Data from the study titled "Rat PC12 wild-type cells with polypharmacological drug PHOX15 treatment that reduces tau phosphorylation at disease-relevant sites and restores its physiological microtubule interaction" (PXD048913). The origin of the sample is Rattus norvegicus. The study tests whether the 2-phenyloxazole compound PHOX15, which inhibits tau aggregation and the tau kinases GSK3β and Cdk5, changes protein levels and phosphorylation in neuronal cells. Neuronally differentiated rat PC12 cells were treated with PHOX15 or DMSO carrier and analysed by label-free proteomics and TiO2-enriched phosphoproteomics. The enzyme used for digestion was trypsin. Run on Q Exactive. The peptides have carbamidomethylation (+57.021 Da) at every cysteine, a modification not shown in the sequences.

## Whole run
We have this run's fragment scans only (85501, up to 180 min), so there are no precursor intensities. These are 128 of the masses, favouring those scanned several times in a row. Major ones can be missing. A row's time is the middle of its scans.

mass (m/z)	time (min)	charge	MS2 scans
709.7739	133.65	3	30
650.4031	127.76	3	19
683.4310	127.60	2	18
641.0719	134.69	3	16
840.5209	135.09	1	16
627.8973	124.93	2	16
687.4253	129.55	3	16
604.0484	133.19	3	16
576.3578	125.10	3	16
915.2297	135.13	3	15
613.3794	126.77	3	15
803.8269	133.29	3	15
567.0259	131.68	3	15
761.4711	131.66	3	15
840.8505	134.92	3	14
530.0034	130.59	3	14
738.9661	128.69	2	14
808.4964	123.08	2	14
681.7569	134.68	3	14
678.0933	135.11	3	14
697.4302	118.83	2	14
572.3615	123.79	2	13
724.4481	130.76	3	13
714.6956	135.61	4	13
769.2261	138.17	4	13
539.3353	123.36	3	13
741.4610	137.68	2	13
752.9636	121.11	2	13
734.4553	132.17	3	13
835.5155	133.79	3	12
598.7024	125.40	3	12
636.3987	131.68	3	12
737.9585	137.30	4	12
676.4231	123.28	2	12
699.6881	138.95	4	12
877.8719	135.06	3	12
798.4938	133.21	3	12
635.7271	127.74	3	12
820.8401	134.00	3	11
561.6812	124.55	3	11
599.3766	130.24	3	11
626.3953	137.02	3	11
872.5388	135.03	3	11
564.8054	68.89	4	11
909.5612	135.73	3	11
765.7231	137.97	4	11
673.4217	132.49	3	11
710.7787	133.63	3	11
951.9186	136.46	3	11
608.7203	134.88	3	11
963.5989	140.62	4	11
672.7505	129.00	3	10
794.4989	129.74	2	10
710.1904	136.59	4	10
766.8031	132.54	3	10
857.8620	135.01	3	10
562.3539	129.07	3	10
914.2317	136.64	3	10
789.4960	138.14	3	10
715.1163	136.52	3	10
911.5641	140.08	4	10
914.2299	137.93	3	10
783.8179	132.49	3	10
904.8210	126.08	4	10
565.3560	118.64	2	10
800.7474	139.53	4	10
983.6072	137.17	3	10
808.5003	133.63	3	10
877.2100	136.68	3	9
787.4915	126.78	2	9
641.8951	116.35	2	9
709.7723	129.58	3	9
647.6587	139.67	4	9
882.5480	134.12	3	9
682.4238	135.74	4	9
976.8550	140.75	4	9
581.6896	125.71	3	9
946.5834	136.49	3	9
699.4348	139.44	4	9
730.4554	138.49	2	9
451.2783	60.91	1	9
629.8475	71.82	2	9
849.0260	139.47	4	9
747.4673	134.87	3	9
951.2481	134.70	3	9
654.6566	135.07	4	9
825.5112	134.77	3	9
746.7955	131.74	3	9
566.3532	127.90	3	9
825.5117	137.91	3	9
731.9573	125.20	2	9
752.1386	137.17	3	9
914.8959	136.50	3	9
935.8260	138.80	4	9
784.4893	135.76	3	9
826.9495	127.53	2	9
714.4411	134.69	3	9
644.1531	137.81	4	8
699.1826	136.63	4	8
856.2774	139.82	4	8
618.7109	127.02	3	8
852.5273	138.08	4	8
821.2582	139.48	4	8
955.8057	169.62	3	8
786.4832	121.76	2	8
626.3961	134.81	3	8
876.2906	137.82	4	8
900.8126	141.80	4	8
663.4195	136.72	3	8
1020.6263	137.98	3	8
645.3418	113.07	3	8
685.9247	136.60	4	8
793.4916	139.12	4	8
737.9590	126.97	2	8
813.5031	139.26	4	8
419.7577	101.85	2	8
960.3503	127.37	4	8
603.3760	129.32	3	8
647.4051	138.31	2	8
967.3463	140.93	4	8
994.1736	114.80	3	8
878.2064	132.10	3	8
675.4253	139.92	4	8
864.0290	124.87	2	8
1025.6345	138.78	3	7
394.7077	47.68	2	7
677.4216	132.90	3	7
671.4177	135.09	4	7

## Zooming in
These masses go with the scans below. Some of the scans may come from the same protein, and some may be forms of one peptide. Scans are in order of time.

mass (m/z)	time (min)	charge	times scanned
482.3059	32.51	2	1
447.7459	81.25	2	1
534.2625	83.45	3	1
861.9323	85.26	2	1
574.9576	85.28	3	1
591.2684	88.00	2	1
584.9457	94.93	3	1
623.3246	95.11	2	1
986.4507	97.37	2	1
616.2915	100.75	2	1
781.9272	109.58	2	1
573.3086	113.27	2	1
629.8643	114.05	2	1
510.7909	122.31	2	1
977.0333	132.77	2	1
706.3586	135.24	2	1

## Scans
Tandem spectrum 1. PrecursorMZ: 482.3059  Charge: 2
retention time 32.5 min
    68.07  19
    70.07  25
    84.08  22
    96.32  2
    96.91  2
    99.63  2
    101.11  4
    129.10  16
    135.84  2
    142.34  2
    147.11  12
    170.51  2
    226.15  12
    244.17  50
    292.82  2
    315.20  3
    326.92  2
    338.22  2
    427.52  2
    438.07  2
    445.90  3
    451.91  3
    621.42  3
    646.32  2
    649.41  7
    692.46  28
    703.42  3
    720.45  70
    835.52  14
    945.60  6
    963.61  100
Interpreted peaks:
ion	m/z
y1	147.11
y2	244.17
y3	315.20
y8	835.52
b2	226.15
b6	649.41
b7	720.45
y1-H2O	129.10
b7-NH3	703.42
a1	101.11
a6	621.42
a7	692.46
p	963.61
immonium P	70.07
immonium K-NH3	84.08
First choice: KPRPVAAPK - highly likely

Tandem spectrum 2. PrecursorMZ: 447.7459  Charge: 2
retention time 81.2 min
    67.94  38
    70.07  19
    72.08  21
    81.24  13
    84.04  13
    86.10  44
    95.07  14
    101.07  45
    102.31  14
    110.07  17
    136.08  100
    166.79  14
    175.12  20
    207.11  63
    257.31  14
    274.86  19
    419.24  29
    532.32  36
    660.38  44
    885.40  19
Interpreted peaks:
ion	m/z
y1	175.12
y3	419.24
y4	532.32
y5	660.38
a2	207.11
immonium Q-NH3	84.04
immonium L/I	86.10
immonium Q	101.07
immonium Y	136.08
First choice: AYQILMR - almost certain

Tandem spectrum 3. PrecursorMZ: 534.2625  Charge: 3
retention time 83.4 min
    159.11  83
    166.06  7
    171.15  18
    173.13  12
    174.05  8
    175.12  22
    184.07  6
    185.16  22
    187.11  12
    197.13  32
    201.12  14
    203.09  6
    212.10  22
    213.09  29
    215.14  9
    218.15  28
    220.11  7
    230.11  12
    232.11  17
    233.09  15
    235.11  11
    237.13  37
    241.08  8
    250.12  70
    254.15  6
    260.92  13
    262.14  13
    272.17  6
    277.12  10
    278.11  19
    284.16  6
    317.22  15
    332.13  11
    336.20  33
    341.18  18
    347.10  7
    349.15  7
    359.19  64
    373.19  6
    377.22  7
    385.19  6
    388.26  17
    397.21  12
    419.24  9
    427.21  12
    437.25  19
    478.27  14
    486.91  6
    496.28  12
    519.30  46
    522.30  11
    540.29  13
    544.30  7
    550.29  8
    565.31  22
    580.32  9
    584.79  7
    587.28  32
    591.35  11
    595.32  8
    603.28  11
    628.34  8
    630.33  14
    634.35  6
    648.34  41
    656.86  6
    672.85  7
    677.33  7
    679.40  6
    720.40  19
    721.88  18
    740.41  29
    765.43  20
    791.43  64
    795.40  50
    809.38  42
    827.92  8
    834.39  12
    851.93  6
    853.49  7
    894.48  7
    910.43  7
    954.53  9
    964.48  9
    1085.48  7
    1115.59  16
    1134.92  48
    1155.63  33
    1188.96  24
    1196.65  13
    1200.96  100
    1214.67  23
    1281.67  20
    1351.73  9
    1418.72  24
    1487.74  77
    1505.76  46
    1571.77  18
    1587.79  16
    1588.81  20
Interpreted peaks:
ion	m/z
y1	175.12
y3	427.21
y4	540.29
y6	740.41
y7	853.49
y8	954.53
y11	1155.63
b3	347.10
y4-NH3²⁺	262.14
First choice: GECVGGSTLSLLHDR - highly likely

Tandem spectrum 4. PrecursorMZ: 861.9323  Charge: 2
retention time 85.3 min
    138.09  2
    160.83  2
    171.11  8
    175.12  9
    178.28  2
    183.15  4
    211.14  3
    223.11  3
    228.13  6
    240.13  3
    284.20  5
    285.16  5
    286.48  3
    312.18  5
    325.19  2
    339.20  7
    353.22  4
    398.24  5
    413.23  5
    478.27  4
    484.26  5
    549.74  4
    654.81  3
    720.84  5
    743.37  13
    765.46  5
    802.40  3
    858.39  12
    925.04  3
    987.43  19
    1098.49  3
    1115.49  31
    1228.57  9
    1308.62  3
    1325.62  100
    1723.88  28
Interpreted peaks:
ion	m/z
y1	175.12
y2	312.18
y3	413.23
y4	484.26
y6	743.37
y7	858.39
y8	987.43
y9	1115.49
y10	1228.57
y11	1325.62
b2	171.11
b3	284.20
b4	398.24
y9-NH3²⁺	549.74
y11-NH3	1308.62
y11-NH3²⁺	654.81
b5-NH3	478.27
internal-PL-CO	183.15
internal-PL	211.14
internal-LN	228.13
internal-GLN	285.16
internal-LNP	325.19
internal-PLQ	339.20
First choice: LGLNPLQEDCVATHR - almost certain

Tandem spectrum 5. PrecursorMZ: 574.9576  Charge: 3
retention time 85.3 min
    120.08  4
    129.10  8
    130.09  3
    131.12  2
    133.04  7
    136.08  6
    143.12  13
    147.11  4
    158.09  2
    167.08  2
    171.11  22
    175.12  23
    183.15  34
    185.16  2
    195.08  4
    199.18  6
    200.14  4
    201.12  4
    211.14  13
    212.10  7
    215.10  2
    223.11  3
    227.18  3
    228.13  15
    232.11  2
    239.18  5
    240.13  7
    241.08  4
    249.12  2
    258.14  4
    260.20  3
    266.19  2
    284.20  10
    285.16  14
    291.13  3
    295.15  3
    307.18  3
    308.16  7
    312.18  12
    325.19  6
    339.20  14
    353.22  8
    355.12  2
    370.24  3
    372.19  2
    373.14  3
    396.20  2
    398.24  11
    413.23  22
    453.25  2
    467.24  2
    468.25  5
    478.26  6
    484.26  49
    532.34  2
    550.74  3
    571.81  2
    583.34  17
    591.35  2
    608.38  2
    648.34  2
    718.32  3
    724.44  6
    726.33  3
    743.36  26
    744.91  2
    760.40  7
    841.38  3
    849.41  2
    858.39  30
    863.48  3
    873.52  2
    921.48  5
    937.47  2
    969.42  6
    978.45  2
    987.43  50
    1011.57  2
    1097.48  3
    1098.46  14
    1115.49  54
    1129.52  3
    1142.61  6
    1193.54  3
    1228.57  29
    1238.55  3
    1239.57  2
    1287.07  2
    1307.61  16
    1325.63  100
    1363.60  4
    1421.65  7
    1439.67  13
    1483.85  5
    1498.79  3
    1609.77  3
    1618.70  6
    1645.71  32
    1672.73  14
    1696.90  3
The same neutral mass as scan 4, at another charge and at about the same time. The peaks in common include scan 4's y3, y4, y6, y7, y8, y9, y10 and y11.
Interpreted peaks:
ion	m/z
y1	175.12
y2	312.18
y3	413.23
y4	484.26
y6	743.36
y6²⁺	372.19
y7	858.39
y8	987.43
y9	1115.49
y10	1228.57
y11	1325.63
y12	1439.67
y14	1609.77
b2	171.11
b3	284.20
b4	398.24
b6	608.38
y1-NH3	158.09
y2-NH3	295.15
y3-NH3	396.20
y4-NH3	467.24
y8-H2O	969.42
y9-H2O	1097.48
y9-NH3	1098.46
y11-H2O	1307.61
y12-H2O	1421.65
b3-H2O	266.19
b5-NH3	478.26
b6-NH3	591.35
a2	143.12
a4	370.24
internal-PL-CO	183.15
internal-LN-CO	200.14
internal-PL	211.14
internal-NP	212.10
internal-LN	228.13
internal-GLN	285.16
internal-LNP	325.19
internal-PLQ	339.20
internal-QED-H2O	355.12
internal-QED	373.14
internal-NPLQ	453.25
internal-PLQE	468.25
immonium C(cam)	133.04
First choice: LGLNPLQEDCVATHR - almost certain

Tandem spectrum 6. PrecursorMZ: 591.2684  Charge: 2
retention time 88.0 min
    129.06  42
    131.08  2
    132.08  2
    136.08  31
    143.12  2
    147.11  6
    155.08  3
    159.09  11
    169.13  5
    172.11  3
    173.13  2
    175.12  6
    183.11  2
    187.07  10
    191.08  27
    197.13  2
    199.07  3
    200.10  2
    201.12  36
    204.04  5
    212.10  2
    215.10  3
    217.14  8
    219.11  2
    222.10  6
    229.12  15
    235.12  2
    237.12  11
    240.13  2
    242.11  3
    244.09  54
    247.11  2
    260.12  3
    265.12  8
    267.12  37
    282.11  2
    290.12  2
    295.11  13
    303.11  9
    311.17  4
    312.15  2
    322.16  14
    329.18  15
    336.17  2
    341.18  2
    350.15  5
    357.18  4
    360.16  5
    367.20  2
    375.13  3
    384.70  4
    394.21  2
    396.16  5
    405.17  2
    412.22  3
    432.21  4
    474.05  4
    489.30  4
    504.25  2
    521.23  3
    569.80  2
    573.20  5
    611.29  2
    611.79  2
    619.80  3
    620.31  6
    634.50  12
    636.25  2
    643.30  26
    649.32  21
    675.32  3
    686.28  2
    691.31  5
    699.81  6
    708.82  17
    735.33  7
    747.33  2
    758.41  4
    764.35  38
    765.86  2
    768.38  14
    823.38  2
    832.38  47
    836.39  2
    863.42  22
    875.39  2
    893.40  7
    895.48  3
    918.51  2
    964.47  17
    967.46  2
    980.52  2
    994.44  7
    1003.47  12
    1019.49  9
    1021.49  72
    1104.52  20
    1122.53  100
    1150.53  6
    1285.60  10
Interpreted peaks:
ion	m/z
y1	147.11
y5	620.31
y6	735.33
y7	832.38
b2	350.15
a2	322.16
immonium Y	136.08
immonium W	159.09
First choice: YWPDECALK - highly likely
Apparently also in the isolation window: GADIMYTGTVDCWRK [z=3] - b3 244.09, b4 357.18, y3 489.30, y4 649.32, y5 764.35, y6 863.42, y7 964.47, y8 1021.49, y9 1122.53, y10 1285.60

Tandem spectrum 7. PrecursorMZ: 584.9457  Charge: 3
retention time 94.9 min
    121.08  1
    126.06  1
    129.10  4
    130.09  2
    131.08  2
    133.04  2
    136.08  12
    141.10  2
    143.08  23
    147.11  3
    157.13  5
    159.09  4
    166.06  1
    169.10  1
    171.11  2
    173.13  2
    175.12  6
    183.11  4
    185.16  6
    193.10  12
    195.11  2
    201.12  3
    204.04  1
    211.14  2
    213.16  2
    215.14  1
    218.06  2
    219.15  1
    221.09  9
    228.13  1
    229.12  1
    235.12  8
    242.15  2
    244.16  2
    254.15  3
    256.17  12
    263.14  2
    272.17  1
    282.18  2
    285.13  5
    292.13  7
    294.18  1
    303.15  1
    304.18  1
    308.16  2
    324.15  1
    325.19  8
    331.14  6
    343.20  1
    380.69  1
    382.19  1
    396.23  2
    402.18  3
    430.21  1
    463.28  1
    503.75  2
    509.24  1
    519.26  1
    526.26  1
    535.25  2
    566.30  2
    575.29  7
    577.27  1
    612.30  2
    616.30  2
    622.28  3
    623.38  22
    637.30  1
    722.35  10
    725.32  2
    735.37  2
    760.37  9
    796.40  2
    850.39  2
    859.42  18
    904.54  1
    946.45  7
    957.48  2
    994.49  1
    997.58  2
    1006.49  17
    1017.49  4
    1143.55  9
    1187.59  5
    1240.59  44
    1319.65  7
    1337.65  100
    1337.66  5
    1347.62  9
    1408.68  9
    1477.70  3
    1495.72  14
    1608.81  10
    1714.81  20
Interpreted peaks:
ion	m/z
y1	175.12
y4	526.26
y6	760.37
y6²⁺	380.69
y7	946.45
y8	1017.49
y8²⁺	509.24
y10	1187.59
y11	1347.62
b2	221.09
b3	292.13
y12-NH3²⁺	722.35
a2	193.10
immonium C(cam)	133.04
immonium Y	136.08
immonium W	159.09
First choice: GYAICGLAWHPTYSR as its M+1 isotope - highly likely

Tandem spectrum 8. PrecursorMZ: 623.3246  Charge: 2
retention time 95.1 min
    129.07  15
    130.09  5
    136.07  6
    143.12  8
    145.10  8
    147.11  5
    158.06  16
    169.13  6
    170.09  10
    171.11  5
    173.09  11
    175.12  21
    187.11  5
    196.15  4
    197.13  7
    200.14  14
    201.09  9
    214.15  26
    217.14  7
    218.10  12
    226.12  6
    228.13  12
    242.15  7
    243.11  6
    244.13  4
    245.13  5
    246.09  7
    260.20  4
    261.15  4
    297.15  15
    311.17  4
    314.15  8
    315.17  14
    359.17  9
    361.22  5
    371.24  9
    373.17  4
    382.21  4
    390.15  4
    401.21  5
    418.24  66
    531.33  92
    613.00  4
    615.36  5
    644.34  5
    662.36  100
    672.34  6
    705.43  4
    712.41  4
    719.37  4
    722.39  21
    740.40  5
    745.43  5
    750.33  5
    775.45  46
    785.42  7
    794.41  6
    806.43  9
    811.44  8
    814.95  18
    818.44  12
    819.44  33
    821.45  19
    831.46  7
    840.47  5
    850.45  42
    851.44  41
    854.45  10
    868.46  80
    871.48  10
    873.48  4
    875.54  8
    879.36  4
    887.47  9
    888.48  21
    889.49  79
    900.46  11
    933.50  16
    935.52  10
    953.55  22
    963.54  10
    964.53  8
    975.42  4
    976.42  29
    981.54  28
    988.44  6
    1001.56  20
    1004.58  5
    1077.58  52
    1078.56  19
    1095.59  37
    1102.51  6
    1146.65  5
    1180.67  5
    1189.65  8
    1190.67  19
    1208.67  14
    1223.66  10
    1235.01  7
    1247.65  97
Interpreted peaks:
ion	m/z
y1	175.12
y3	371.24
y5	615.36
y8	887.47
b2	246.09
b3	359.17
a2	218.10
First choice: NMLGSQMLPVR - highly likely

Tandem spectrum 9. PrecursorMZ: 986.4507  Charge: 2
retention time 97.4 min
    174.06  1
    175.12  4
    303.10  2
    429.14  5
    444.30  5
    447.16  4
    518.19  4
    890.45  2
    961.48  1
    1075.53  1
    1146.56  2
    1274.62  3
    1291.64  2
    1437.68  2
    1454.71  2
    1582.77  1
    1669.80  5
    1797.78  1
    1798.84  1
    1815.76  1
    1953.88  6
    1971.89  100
Interpreted peaks:
ion	m/z
y1	175.12
y3	444.30
y13	1291.64
y14	1454.71
y16	1582.77
y17	1669.80
y18	1798.84
b1	174.06
b2	303.10
b4	447.16
b5	518.19
b18	1797.78
y8-NH3	890.45
y9-NH3	961.48
y10-NH3	1075.53
y11-NH3	1146.56
y13-NH3	1274.62
y14-NH3	1437.68
b4-H2O	429.14
p	1971.89
First choice: [Acetyl]-MESGAYGAANAGGSFDLRR - highly likely

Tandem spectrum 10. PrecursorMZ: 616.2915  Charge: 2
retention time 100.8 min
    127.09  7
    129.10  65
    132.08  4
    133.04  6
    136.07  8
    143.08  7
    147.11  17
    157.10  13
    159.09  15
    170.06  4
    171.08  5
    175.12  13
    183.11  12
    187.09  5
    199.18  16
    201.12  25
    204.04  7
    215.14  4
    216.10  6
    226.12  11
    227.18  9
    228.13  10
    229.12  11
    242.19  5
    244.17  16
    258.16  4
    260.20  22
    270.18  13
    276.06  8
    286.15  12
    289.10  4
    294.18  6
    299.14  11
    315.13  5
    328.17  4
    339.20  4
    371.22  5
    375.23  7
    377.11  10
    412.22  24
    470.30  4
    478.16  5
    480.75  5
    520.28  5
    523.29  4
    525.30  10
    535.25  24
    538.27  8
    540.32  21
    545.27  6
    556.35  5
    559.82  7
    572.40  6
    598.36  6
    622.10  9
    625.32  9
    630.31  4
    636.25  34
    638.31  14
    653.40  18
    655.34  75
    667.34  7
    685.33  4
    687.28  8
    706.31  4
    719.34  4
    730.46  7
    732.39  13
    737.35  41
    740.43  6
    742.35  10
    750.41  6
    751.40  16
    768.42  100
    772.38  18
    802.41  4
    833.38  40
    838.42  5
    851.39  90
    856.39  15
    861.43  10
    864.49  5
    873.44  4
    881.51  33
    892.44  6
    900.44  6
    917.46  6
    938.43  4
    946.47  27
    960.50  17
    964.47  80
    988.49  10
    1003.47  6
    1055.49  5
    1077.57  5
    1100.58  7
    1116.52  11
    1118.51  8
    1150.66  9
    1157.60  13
Interpreted peaks:
ion	m/z
y1	175.12
y4	538.27
y5	685.33
y6	742.35
y7	856.39
y8	1003.47
y9	1118.51
b2	229.12
y2-H2O	286.15
a2	201.12
immonium Y	136.07
First choice: LDFNGFYAER - highly likely
Apparently also in the isolation window: DLKPSNLLLNTTCDLK [z=3] - y1 147.11, y2 260.20, y3 375.23, y4 535.25, b6 655.34, y6 737.35, b7 768.42, y7 851.39, b8 881.51, y8 964.47, y9 1077.57

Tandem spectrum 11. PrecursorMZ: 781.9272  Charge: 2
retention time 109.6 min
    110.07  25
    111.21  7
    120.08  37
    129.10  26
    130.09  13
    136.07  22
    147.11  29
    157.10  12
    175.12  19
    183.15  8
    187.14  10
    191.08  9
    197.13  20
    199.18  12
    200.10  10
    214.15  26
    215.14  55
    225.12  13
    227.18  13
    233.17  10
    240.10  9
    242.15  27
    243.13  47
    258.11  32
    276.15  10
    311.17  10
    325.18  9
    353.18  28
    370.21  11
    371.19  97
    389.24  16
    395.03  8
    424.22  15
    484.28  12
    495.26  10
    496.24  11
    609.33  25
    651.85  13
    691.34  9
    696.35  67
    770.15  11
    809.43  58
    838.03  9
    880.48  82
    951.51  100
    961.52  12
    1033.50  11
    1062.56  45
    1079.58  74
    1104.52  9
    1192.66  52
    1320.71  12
Interpreted peaks:
ion	m/z
y1	147.11
y2	276.15
y3	389.24
y5	609.33
y6	696.35
y7	809.43
y8	880.48
y9	951.51
y10	1079.58
y11	1192.66
y12	1320.71
b2	243.13
b3	371.19
b4	484.28
y1-H2O	129.10
y1-NH3	130.09
y10-NH3	1062.56
y12-H2O²⁺	651.85
b2-H2O	225.12
b3-H2O	353.18
a2	215.14
internal-QA	200.10
internal-QL-CO	214.15
internal-EQ-H2O	240.10
internal-QL	242.15
internal-EQ	258.11
internal-QLQ	370.21
immonium Y	136.07
First choice: LEQLQAALSGYLEK - almost certain

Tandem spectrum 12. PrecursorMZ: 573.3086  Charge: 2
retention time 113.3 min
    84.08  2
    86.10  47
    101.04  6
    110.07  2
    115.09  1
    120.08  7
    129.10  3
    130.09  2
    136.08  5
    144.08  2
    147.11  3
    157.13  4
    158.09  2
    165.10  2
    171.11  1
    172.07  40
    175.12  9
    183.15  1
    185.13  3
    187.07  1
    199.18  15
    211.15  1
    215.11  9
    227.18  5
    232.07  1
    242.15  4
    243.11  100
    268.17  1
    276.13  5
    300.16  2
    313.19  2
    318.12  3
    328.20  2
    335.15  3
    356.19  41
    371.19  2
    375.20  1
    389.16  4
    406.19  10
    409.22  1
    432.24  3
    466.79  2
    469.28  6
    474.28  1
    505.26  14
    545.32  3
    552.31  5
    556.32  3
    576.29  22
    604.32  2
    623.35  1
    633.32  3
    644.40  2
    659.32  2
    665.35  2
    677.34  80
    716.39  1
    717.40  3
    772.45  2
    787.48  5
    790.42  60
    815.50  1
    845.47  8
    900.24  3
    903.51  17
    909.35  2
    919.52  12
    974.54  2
Interpreted peaks:
ion	m/z
y1	175.12
y2	335.15
y3	406.19
y4	505.26
y5	576.29
y6	677.34
y7	790.42
y8	903.51
y9	974.54
b1	101.04
b2	172.07
b3	243.11
b4	356.19
b5	469.28
y1-NH3	158.09
y2-NH3	318.12
y3-NH3	389.16
y6-H2O	659.32
b6-H2O	552.31
b7-H2O	623.35
a2	144.08
a3	215.11
a4	328.20
internal-AL-CO	157.13
internal-AV	171.11
internal-AL	185.13
internal-LI-CO	199.18
internal-LI	227.18
internal-AC	232.07
internal-AVA	242.15
immonium L/I	86.10
First choice: [Carbamyl]-GAALITAVACR - highly likely

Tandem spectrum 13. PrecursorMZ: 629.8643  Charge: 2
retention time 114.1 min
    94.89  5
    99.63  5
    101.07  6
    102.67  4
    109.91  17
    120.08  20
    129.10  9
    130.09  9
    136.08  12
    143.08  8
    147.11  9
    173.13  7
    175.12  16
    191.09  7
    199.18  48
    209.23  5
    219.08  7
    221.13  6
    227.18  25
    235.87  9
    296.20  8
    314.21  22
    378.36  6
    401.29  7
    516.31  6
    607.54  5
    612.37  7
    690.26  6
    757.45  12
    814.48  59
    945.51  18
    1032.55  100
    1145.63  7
Interpreted peaks:
ion	m/z
y1	175.12
y3	401.29
y4	516.31
y6	757.45
y7	814.48
y8	945.51
y9	1032.55
y10	1145.63
b2	227.18
b3	314.21
y5-NH3	612.37
b3-H2O	296.20
a2	199.18
internal-SM-CO	191.09
internal-SM	219.08
immonium Q	101.07
First choice: LLSMGQLDLLR - almost certain

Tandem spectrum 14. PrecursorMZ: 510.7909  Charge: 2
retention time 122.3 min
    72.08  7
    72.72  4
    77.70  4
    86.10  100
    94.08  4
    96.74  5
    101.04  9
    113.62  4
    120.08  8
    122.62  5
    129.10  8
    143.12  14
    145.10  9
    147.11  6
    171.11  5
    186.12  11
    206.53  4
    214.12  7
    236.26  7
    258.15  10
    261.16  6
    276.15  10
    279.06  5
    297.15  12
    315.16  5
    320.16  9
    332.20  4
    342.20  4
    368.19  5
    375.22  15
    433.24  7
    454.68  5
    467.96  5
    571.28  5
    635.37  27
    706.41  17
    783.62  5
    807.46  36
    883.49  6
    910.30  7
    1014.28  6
Interpreted peaks:
ion	m/z
y1	147.11
y2	276.15
y3	375.22
y5	635.37
y6	706.41
y7	807.46
b1	101.04
b2	214.12
b3	315.16
y1-H2O	129.10
y2-H2O	258.15
b3-H2O	297.15
b4-H2O	368.19
a2	186.12
internal-TAF	320.16
internal-IVE	342.20
internal-ITAF	433.24
immonium V	72.08
immonium L/I	86.10
immonium F	120.08
First choice: [Carbamyl]-GITAFIVEK - highly likely

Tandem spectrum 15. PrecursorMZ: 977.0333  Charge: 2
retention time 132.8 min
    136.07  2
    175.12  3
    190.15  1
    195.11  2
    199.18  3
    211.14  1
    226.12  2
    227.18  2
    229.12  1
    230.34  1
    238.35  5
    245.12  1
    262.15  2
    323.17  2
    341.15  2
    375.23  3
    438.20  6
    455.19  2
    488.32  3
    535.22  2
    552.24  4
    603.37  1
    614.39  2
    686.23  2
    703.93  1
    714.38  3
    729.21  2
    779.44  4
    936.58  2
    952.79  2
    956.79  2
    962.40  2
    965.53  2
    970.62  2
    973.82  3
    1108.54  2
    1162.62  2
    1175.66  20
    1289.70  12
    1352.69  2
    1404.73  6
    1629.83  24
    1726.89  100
Interpreted peaks:
ion	m/z
y1	175.12
y2	262.15
y3	375.23
y4	488.32
y6	779.44
y7	965.53
y9	1175.66
y10	1289.70
y11	1404.73
y13	1629.83
y14	1726.89
b2	227.18
y2-NH3	245.12
a2	199.18
internal-PP	195.11
internal-LP	211.14
internal-PQ	226.12
internal-PPQ	323.17
internal-PQD	341.15
internal-PPQD	438.20
internal-PPQDN	552.24
immonium Y	136.07
First choice: LLPPQDNPLWQYLLSR - almost certain

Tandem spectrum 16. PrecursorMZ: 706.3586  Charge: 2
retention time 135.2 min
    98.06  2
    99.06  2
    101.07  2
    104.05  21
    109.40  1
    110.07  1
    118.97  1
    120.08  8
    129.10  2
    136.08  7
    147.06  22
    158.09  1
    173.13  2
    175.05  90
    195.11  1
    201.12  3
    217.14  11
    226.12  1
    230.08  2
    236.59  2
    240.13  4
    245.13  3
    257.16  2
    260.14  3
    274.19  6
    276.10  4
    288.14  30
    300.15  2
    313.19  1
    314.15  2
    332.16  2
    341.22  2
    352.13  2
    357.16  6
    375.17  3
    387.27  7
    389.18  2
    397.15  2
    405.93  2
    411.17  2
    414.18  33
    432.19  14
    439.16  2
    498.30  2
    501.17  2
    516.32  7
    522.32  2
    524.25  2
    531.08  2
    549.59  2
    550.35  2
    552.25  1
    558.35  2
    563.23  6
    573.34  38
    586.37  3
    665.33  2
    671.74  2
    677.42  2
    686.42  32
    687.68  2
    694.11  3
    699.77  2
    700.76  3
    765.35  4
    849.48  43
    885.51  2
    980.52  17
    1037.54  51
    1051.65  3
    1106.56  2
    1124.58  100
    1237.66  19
Interpreted peaks:
ion	m/z
y2	274.19
y3	387.27
y4	516.32
y5	573.34
y6	686.42
y7	849.48
y8	980.52
y9	1037.54
y10	1124.58
y11	1237.66
b1	175.05
b2	288.14
b3	375.17
b4	432.19
b5	563.23
y1-NH3	158.09
y2-NH3	257.16
y4-H2O	498.30
y10-H2O	1106.56
b3-H2O	357.16
b4-H2O	414.18
a1	147.06
a2	260.14
internal-IS-CO	173.13
internal-IS	201.12
internal-SGM	276.10
internal-LGE	300.15
internal-GMY	352.13
internal-ISGM	389.18
immonium M	104.05
immonium Y	136.08
First choice: [Carbamyl]-MISGMYLGEIVR - highly likely

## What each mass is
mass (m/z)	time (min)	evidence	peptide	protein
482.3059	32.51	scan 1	KPRPVAAPK	Set
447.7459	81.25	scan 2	AYQILMR	Hk2
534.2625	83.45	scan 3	GECVGGSTLSLLHDR	Tubgcp2
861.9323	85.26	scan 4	LGLNPLQEDCVATHR	Hk2
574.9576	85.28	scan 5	LGLNPLQEDCVATHR	Hk2
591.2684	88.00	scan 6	YWPDECALK	Ptpn11
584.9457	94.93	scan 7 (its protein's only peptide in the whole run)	GYAICGLAWHPTYSR as its M+1 isotope	Wdhd1 (rests on one peptide)
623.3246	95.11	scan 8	NMLGSQMLPVR	Wdr18
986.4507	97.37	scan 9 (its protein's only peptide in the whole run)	[Acetyl]-MESGAYGAANAGGSFDLRR	Syngr2 (rests on one peptide)
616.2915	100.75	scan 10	LDFNGFYAER	Tubgcp2
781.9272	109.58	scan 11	LEQLQAALSGYLEK	Wdr18
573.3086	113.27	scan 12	[Carbamyl]-GAALITAVACR	Hk2
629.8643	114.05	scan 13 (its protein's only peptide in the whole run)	LLSMGQLDLLR	Polr3f (rests on one peptide)
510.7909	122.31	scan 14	[Carbamyl]-GITAFIVEK	Ivd
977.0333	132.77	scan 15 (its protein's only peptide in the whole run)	LLPPQDNPLWQYLLSR	Catechol-O-methyltransferase domain containing 1 (Predicted), isoform CRA_b (A6KKT6) (rests on one peptide)
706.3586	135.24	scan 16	[Carbamyl]-MISGMYLGEIVR	Hk2 (or a close relative)

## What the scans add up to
- Scans 2, 4, 5, 12 and 16: 4 peptides of Hexokinase-2 (Hk2, P27881). These scans cover residues 352-373, 744-755 and 900-910 of its 917 residues. 1 of the peptides could also come from a close relative.
- Scans 3 and 10: 2 peptides of Gamma-tubulin complex component (Tubgcp2, A6HXD6). These scans cover residues 348-362 and 862-871 of its 905 residues.
- Scans 8 and 11: 2 peptides of WD repeat-containing protein 18 (Wdr18, Q499N3). These scans cover residues 376-400 of its 431 residues.